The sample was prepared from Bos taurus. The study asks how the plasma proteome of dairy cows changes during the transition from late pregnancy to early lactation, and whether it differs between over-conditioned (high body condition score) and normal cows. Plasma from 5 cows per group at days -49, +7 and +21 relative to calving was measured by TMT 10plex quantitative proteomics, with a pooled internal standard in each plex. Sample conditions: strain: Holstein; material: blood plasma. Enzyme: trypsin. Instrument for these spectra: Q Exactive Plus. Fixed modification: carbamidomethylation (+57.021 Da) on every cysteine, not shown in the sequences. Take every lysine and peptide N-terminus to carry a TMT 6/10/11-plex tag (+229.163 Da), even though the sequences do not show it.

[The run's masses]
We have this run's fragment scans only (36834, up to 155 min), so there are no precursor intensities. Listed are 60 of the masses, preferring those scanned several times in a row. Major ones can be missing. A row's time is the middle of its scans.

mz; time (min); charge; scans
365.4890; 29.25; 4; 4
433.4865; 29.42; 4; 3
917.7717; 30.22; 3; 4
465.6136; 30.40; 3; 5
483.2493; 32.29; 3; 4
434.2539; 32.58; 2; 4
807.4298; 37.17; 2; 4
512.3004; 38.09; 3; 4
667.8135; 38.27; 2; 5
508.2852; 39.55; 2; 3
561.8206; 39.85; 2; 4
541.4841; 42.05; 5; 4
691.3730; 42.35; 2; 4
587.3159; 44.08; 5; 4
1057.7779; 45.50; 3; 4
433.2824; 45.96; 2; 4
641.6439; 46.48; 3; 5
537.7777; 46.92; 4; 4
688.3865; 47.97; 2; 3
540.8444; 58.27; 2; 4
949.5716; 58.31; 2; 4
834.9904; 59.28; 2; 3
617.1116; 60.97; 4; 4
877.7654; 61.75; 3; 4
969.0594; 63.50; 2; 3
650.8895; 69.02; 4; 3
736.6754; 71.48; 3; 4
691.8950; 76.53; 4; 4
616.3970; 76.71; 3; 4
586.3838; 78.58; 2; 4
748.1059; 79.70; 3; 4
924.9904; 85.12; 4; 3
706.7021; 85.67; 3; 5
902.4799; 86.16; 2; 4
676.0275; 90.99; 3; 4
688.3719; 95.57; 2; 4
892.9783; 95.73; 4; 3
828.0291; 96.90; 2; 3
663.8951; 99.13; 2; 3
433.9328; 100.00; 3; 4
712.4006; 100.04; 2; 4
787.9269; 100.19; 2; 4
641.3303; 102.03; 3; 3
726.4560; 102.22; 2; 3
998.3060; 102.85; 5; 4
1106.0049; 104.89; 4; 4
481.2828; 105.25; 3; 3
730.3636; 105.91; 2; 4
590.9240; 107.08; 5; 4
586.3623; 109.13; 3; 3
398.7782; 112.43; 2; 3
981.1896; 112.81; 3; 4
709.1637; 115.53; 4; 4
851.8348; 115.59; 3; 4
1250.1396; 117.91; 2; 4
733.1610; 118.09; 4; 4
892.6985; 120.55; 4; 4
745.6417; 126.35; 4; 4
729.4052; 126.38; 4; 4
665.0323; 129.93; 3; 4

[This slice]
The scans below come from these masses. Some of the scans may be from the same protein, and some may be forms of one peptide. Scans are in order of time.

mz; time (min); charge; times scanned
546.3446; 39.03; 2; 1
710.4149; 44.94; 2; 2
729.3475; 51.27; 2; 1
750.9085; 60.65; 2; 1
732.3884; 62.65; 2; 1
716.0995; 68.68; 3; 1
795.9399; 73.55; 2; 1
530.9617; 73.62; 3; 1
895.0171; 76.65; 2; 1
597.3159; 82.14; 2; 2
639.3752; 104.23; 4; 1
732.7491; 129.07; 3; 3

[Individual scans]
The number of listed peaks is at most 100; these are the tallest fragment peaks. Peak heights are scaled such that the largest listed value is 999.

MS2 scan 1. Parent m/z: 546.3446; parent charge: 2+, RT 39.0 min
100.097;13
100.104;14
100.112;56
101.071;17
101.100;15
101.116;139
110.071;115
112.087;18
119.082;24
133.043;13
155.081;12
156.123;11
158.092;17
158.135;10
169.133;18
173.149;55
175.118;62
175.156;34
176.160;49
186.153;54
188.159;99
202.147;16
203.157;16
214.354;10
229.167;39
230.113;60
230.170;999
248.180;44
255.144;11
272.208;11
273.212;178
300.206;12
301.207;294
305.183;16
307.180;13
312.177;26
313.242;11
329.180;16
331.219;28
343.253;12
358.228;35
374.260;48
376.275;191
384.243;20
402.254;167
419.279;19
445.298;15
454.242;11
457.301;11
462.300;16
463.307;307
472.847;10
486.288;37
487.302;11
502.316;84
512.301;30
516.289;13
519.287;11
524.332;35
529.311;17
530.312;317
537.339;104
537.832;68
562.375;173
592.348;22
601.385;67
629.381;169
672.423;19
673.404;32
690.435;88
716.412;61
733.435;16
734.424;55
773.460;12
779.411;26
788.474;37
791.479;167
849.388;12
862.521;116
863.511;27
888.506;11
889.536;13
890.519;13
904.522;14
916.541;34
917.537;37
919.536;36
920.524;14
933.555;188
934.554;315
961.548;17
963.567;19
Peaks accounted for: [(463.307, "y2 +KS"), (562.375, "y3 +V"), (690.435, "y5 +GA"), (331.219, "b1 +T"), (402.254, "b2 +A"), (530.312, "b4 +GA"), (629.381, "b5 +V"), (445.298, "y2-18"), (672.423, "y5-18"), (673.404, "y5-17"), (384.243, "b2-18"), (512.301, "b4-18"), (374.260, "a2"), (502.316, "a4"), (601.385, "a5"), (537.339, "precursor-18^2+"), (537.832, "precursor-17^2+"), (230.170, "tag ion")]
Interpretation: TAGAVKS
Confidence: 70%
Other possibilities: other - 30%
Source protein: Conglutinin (CGN1, P23805) (or a close relative), if the peptide is right

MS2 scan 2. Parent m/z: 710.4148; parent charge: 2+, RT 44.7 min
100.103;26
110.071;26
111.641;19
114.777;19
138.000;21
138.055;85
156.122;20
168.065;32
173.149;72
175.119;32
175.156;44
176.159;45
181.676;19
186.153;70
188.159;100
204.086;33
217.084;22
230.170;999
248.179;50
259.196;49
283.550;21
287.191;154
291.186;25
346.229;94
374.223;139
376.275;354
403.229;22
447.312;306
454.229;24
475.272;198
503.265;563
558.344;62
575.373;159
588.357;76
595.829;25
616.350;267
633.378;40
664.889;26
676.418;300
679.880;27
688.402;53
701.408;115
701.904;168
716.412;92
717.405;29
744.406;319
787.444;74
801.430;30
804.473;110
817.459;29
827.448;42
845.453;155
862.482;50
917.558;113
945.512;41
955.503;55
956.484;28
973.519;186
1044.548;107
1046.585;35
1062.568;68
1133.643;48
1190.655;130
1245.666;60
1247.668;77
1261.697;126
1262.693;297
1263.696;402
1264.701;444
Peaks accounted for: [(376.275, "y1 +K"), (447.312, "y2 +A"), (575.373, "y3 +Q"), (676.418, "y4 +T"), (804.473, "y5 +Q"), (917.558, "y6 +L"), (1133.643, "y8 +SE"), (287.191, "b1 +G"), (374.223, "b2 +S"), (503.265, "b3 +E"), (616.350, "b4 +L"), (744.406, "b5 +Q"), (845.453, "b6 +T"), (973.519, "b7 +Q"), (1044.548, "b8 +A"), (558.344, "y3-17"), (787.444, "y5-17"), (827.448, "b6-18"), (955.503, "b7-18"), (956.484, "b7-17"), (259.196, "a1"), (346.229, "a2"), (475.272, "a3"), (588.357, "a4"), (716.412, "a5"), (817.459, "a6"), (701.408, "precursor-18^2+"), (701.904, "precursor-17^2+"), (217.084, "internal SE"), (230.170, "tag ion")]
Interpretation: GSELQTQAK
Confidence: 99%
Source protein: Apolipoprotein A-II (APOA2, P81644)

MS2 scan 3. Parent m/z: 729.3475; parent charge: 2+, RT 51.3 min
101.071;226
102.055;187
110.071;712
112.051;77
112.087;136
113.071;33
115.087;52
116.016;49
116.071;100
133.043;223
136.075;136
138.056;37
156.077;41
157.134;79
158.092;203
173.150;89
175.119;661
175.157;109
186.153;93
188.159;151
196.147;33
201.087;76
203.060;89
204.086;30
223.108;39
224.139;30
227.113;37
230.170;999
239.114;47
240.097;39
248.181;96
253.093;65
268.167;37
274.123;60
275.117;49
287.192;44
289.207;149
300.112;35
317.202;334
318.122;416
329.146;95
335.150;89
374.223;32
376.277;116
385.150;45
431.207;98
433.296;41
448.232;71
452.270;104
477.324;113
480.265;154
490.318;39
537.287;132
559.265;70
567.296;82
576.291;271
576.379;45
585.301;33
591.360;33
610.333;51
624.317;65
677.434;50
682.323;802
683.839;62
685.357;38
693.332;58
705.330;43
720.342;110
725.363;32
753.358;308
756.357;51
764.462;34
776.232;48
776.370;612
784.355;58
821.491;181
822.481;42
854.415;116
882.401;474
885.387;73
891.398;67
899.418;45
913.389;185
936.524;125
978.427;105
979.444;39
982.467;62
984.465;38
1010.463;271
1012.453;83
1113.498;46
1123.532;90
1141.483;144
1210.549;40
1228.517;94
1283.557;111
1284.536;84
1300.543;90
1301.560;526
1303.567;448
Peaks accounted for: [(175.119, "y1 +R"), (335.150, "y2 +C"), (448.232, "y3 +L"), (576.291, "y4 +Q"), (705.330, "y5 +E"), (776.370, "y6 +A"), (891.398, "y7 +D"), (978.427, "y8 +S"), (1141.483, "y9 +Y"), (317.202, "b1 +S"), (480.265, "b2 +Y"), (567.296, "b3 +S"), (682.323, "b4 +D"), (753.358, "b5 +A"), (882.401, "b6 +E"), (1010.463, "b7 +Q"), (1123.532, "b8 +L"), (158.092, "y1-17"), (318.122, "y2-17"), (431.207, "y3-17"), (559.265, "y4-17"), (289.207, "a1"), (452.270, "a2"), (725.363, "a5"), (982.467, "a7"), (720.342, "precursor-18^2+"), (201.087, "internal AE"), (274.123, "internal LC"), (329.146, "internal AEQ"), (101.071, "Q immonium"), (102.055, "E immonium"), (112.087, "R-17 immonium"), (133.043, "C(cam) immonium"), (136.075, "Y immonium"), (230.170, "tag ion")]
Interpretation: SYSDAEQLCR
Confidence: 99%
Source protein: Conglutinin (CGN1, P23805) (or a close relative)

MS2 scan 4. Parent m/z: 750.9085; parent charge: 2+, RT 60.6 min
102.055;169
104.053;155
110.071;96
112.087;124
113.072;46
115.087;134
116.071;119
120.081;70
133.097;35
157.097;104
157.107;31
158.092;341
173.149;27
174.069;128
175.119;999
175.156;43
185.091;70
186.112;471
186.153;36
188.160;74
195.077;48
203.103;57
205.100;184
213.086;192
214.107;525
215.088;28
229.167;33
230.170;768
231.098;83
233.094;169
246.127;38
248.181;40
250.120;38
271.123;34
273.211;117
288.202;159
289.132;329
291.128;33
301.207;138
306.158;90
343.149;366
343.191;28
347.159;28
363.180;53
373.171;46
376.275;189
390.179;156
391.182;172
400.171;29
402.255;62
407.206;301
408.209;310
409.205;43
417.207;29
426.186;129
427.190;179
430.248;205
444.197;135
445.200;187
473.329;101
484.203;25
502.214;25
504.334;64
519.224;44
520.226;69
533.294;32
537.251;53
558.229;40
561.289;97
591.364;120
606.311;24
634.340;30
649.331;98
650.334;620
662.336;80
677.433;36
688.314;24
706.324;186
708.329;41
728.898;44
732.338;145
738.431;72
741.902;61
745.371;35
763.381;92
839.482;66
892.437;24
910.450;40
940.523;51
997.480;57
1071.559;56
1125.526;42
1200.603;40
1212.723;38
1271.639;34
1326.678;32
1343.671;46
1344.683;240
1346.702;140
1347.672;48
Peaks accounted for: [(376.275, "y1 +K"), (504.334, "y2 +Q"), (591.364, "y3 +S"), (738.431, "y4 +F"), (839.482, "y5 +T"), (940.523, "y6 +T"), (1071.559, "y7 +M"), (1200.603, "y8 +E"), (301.207, "b1 +A"), (430.248, "b2 +E"), (561.289, "b3 +M"), (662.336, "b4 +T"), (763.381, "b5 +T"), (910.450, "b6 +F"), (997.480, "b7 +S"), (1125.526, "b8 +Q"), (745.371, "b5-18"), (892.437, "b6-18"), (273.211, "a1"), (402.255, "a2"), (533.294, "a3"), (634.340, "a4"), (741.902, "precursor-18^2+"), (102.055, "E immonium"), (104.053, "M immonium"), (120.081, "F immonium"), (230.170, "tag ion")]
Interpretation: AEMTTFSQK
Confidence: 98%
Source protein: Conglutinin (CGN1, P23805)

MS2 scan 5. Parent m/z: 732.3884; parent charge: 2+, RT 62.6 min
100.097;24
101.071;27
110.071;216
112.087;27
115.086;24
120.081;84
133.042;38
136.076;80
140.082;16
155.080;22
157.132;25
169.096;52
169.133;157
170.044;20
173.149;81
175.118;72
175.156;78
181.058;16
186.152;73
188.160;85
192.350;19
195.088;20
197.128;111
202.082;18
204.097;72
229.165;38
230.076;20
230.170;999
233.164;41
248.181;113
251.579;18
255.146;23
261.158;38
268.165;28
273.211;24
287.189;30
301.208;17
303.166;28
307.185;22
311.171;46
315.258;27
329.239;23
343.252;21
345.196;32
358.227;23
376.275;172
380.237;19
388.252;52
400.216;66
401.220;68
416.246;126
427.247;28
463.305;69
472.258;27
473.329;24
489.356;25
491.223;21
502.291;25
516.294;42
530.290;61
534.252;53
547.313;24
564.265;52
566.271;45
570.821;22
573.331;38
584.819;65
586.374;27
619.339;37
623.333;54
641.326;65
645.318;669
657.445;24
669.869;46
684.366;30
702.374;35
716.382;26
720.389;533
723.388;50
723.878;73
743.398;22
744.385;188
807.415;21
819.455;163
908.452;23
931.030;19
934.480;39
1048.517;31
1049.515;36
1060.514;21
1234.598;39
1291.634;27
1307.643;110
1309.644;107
Peaks accounted for: [(376.275, "y1 +K"), (463.305, "y2 +S"), (623.333, "y3 +C"), (720.389, "y4 +P"), (819.455, "y5 +V"), (934.480, "y6 +D"), (1048.517, "y7 +N"), (416.246, "b1 +W"), (530.290, "b2 +N"), (645.318, "b3 +D"), (744.385, "b4 +V"), (702.374, "y4-18"), (401.220, "y5-18^2+"), (388.252, "a1"), (502.291, "a2"), (723.388, "precursor-18^2+"), (723.878, "precursor-17^2+"), (133.042, "C(cam) immonium"), (230.170, "tag ion"), (1049.515, "y7 iso1")]
Interpretation: WNDVPCSK
Confidence: 99%
Source protein: Conglutinin (CGN1, P23805)

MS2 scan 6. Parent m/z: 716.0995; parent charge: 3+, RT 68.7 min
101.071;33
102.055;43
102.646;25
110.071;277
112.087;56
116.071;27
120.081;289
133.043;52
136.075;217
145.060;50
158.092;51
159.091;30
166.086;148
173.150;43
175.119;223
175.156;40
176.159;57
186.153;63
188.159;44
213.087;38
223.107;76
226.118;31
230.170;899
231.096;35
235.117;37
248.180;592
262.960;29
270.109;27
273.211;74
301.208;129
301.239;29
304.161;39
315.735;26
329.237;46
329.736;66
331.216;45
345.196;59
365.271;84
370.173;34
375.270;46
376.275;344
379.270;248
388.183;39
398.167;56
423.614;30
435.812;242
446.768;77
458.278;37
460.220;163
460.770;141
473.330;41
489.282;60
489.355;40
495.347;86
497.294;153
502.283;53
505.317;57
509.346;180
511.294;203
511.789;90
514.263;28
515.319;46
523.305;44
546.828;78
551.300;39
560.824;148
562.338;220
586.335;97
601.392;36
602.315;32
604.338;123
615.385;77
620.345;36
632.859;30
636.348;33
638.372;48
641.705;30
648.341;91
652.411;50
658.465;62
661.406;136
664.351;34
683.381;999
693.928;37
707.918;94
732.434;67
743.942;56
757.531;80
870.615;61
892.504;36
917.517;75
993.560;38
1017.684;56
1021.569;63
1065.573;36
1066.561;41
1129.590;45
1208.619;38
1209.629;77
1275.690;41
Peaks accounted for: [(376.275, "y1 +K"), (505.317, "y2 +E"), (562.338, "y3 +G"), (661.406, "y4 +V"), (917.517, "y7 +GQA"), (658.465, "b2 +KA"), (329.736, "b2^2+"), (757.531, "b3 +V"), (379.270, "b3^2+"), (870.615, "b4 +L"), (435.812, "b4^2+"), (1017.684, "b5 +F"), (509.346, "b5^2+"), (615.385, "b7^2+ +PD"), (707.918, "b9^2+ +GQ"), (270.109, "internal PDG"), (398.167, "internal PDGQ"), (101.071, "Q immonium"), (102.055, "E immonium"), (120.081, "F immonium"), (230.170, "tag ion")]
Interpretation: KAVLFPDGQAVGEK
Confidence: 99%
Source protein: Conglutinin (CGN1, P23805) (or a close relative)

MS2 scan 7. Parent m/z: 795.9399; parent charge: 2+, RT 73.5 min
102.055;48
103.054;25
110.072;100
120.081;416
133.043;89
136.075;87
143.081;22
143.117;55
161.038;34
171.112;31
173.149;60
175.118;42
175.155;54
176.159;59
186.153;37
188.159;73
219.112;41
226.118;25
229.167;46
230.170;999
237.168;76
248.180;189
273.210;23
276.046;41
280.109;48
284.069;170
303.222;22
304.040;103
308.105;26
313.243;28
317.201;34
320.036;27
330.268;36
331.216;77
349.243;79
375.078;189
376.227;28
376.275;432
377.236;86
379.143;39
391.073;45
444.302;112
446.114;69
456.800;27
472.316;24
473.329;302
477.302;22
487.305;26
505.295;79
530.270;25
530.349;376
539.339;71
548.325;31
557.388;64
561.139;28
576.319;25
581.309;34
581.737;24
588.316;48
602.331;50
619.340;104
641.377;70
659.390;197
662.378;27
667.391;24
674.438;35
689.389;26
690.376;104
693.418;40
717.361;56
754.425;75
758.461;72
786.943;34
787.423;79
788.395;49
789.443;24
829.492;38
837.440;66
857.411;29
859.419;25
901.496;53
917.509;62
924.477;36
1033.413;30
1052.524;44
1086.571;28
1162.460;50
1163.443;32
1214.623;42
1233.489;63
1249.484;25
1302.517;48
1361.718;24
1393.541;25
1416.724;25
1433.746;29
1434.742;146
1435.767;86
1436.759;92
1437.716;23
Peaks accounted for: [(376.275, "y1 +K"), (539.339, "y2 +Y"), (667.391, "y3 +Q"), (754.425, "y4 +S"), (901.496, "y5 +F"), (1086.571, "y7 +NA"), (1214.623, "y8 +Q"), (377.236, "b1 +F"), (505.295, "b2 +Q"), (619.340, "b3 +N"), (690.376, "b4 +A"), (837.440, "b5 +F"), (924.477, "b6 +S"), (1052.524, "b7 +Q"), (349.243, "a1"), (477.302, "a2"), (662.378, "a4"), (787.423, "precursor-17^2+"), (120.081, "F immonium"), (136.075, "Y immonium"), (230.170, "tag ion")]
Interpretation: FQNAFSQYK
Confidence: 99%
Source protein: Conglutinin (CGN1, P23805)

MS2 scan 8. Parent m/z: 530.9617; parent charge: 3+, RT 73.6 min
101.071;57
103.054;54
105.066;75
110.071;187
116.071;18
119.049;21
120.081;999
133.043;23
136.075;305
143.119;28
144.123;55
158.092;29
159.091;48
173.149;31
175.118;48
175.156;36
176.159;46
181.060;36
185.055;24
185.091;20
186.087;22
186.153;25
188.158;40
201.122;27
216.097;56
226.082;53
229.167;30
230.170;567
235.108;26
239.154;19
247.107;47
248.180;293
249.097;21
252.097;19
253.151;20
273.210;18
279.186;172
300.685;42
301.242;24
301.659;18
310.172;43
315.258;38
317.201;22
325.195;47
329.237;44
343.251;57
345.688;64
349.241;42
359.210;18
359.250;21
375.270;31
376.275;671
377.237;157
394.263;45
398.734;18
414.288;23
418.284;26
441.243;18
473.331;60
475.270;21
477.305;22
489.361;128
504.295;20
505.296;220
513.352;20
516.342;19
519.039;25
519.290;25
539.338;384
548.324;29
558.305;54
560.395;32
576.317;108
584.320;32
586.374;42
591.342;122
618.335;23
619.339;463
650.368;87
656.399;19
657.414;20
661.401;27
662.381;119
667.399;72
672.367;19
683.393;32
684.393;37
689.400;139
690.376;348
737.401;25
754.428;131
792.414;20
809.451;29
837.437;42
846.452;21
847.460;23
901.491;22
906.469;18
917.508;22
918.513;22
The same neutral mass as scan 7, at another charge and at about the same time. Shared peaks include scan 7's b3, b4, b5, y1, y2, y3, y4 and y5.
Peaks accounted for: [(376.275, "y1 +K"), (539.338, "y2 +Y"), (667.399, "y3 +Q"), (754.428, "y4 +S"), (901.491, "y5 +F"), (377.237, "b1 +F"), (505.296, "b2 +Q"), (619.339, "b3 +N"), (690.376, "b4 +A"), (837.437, "b5 +F"), (359.250, "y1-17"), (650.368, "y3-17"), (737.401, "y4-17"), (672.367, "b4-18"), (906.469, "b6-18"), (349.241, "a1"), (477.305, "a2"), (591.342, "a3"), (662.381, "a4"), (809.451, "a5"), (158.092, "internal NA-28"), (186.087, "internal NA"), (216.097, "internal SQ"), (235.108, "internal FS"), (101.071, "Q immonium"), (120.081, "F immonium"), (136.075, "Y immonium"), (230.170, "tag ion")]
Interpretation: FQNAFSQYK
Confidence: 99%
Source protein: Conglutinin (CGN1, P23805)

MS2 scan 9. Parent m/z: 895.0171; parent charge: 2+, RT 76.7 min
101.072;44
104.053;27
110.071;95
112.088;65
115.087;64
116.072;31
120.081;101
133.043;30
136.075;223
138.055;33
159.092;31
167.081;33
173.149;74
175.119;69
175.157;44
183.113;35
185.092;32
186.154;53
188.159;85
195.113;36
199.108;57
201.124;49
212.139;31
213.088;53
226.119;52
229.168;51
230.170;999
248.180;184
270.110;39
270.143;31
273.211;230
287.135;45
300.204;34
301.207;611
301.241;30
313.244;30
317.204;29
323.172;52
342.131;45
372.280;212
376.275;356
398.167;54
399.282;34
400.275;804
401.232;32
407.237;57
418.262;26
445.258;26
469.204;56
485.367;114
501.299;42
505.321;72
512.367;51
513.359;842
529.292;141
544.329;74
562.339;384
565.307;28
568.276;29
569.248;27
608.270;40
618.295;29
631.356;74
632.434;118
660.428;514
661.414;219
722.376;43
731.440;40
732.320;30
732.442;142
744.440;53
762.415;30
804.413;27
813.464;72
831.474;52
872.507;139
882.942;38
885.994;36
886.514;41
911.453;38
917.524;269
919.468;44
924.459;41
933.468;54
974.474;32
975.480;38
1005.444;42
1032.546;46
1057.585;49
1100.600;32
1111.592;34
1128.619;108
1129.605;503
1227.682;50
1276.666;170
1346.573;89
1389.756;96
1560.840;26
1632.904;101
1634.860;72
Compared with scan 6, this peptide measures about 357.26 Da lighter. Recurring here: scan 6's y1, y2, y3, y4 and y7. Moved by the same mass: that scan's b2 to 301.207 (b1 here), b3 to 400.275 (b2 here), b4 to 513.359 (b3 here), b5 to 660.428 (b4 here).
Peaks accounted for: [(376.275, "y1 +K"), (505.321, "y2 +E"), (562.339, "y3 +G"), (661.414, "y4 +V"), (732.442, "y5 +A"), (917.524, "y7 +GQ"), (1032.546, "y8 +D"), (1129.605, "y9 +P"), (565.307, "y9^2+"), (1276.666, "y10 +F"), (1389.756, "y11 +L"), (301.207, "b1 +A"), (400.275, "b2 +V"), (513.359, "b3 +L"), (660.428, "b4 +F"), (872.507, "b6 +PD"), (1057.585, "b8 +GQ"), (1128.619, "b9 +A"), (1227.682, "b10 +V"), (544.329, "y3-18"), (1111.592, "b9-17"), (273.211, "a1"), (372.280, "a2"), (485.367, "a3"), (632.434, "a4"), (185.092, "internal PD-28"), (213.088, "internal PD"), (270.110, "internal PDG"), (398.167, "internal PDGQ"), (469.204, "internal PDGQA"), (101.072, "Q immonium"), (120.081, "F immonium"), (230.170, "tag ion")]
Interpretation: AVLFPDGQAVGEK
Confidence: 99%
Source protein: Conglutinin (CGN1, P23805) (or a close relative)

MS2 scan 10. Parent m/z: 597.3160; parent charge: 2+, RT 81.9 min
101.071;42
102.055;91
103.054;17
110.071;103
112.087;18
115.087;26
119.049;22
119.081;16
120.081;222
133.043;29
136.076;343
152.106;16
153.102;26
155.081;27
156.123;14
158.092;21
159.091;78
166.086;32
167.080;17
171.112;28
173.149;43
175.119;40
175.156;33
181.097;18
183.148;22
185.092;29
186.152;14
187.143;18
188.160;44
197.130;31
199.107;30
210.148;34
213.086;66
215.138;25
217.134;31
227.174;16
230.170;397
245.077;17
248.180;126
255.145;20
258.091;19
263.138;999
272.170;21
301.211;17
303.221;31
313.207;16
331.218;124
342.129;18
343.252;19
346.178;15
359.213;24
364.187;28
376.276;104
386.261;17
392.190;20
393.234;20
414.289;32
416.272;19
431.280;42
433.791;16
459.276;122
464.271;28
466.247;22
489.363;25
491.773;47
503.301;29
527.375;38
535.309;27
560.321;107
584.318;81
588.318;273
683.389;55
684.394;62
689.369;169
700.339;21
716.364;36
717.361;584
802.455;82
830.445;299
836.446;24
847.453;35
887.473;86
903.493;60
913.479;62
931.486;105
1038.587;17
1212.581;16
Peaks accounted for: [(166.086, "y1 +F"), (263.138, "y2 +P"), (364.187, "y3 +T"), (331.218, "b1 +T"), (459.276, "b2 +Q"), (588.318, "b3 +E"), (717.361, "b4 +E"), (830.445, "b5 +L"), (931.486, "b6 +T"), (346.178, "y3-18"), (700.339, "b4-17"), (913.479, "b6-18"), (303.221, "a1"), (431.280, "a2"), (560.321, "a3"), (689.369, "a4"), (802.455, "a5"), (903.493, "a6"), (171.112, "internal TP-28"), (181.097, "internal TP-18"), (187.143, "internal LT-28"), (197.130, "internal LT-18"), (199.107, "internal TP"), (215.138, "internal LT"), (101.071, "Q immonium"), (102.055, "E immonium"), (120.081, "F immonium"), (230.170, "tag ion")]
Interpretation: TQEELTPF
Confidence: 99%
Source protein: Apolipoprotein A-II (APOA2, P81644)

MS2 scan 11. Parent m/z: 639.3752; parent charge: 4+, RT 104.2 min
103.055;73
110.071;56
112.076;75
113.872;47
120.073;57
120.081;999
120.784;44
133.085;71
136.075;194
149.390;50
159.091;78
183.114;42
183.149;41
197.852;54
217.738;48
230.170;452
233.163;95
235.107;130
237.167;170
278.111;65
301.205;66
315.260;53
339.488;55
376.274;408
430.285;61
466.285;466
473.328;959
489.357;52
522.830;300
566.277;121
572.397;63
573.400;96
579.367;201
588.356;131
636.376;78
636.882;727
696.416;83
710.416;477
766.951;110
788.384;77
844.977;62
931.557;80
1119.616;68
Peaks accounted for: [(376.274, "y1 +K"), (473.328, "y2 +P"), (237.167, "y2^2+"), (588.356, "y3 +D"), (931.557, "b5"), (466.285, "b5^2+"), (522.830, "b6^2+ +L"), (579.367, "b7^2+ +L"), (636.882, "b8^2+ +N[Deamidated]"), (710.416, "b9^2+ +F"), (766.951, "b10^2+ +L"), (844.977, "b12-18^2+"), (235.107, "internal SF"), (120.081, "F immonium"), (230.170, "tag ion")]
Interpretation: KAGTDLLN[Deamidated]FLSSFIDPK
Confidence: 99%
Source protein: Apolipoprotein A-II (APOA2, P81644)

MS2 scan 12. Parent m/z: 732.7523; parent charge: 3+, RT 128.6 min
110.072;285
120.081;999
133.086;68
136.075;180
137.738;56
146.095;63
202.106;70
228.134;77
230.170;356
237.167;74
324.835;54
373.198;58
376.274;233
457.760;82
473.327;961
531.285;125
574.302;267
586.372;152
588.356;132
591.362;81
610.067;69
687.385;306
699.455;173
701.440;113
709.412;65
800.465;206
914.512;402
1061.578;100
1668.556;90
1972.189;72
Compared with scan 11, the neutral mass is about 358.24 Da lighter. Shared peaks include scan 11's y1, y2, y2^2+ and y3.
Peaks accounted for: [(376.274, "y1 +K"), (473.327, "y2 +P"), (237.167, "y2^2+"), (588.356, "y3 +D"), (701.440, "y4 +I"), (574.302, "b4"), (687.385, "b5 +L"), (800.465, "b6 +L"), (914.512, "b7 +N"), (1061.578, "b8 +F"), (228.134, "internal LN"), (120.081, "F immonium"), (230.170, "tag ion")]
Interpretation: AGTDLLNFLSSFIDPK
Confidence: 99%
Source protein: Apolipoprotein A-II (APOA2, P81644)

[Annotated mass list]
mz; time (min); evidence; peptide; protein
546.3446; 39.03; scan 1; TAGAVKS (uncertain); CGN1 (or a close relative), if the peptide is right
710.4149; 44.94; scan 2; GSELQTQAK; APOA2
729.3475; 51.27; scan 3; SYSDAEQLCR; CGN1 (or a close relative)
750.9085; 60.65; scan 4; AEMTTFSQK; CGN1
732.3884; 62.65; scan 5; WNDVPCSK; CGN1
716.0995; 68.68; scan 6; KAVLFPDGQAVGEK; CGN1 (or a close relative)
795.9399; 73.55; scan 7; FQNAFSQYK; CGN1
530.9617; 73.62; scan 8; FQNAFSQYK; CGN1
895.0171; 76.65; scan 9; AVLFPDGQAVGEK; CGN1 (or a close relative)
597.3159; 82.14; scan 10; TQEELTPF; APOA2
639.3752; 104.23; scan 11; KAGTDLLN[Deamidated]FLSSFIDPK; APOA2
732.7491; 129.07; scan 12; AGTDLLNFLSSFIDPK; APOA2

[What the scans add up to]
- Scans 2, 10, 11 and 12: 4 peptides of Apolipoprotein A-II (APOA2, P81644). These scans cover residues 54-62, 68-75 and 78-94 of its 100 residues.
- Scans 3, 4, 5, 6, 7, 8 and 9: 6 peptides of Conglutinin (CGN1, P23805). These scans cover residues 21-29, 235-257, 267-276 and 356-363 of its 371 residues. 3 of the peptides could also come from a close relative. Scan 1 may belong here too.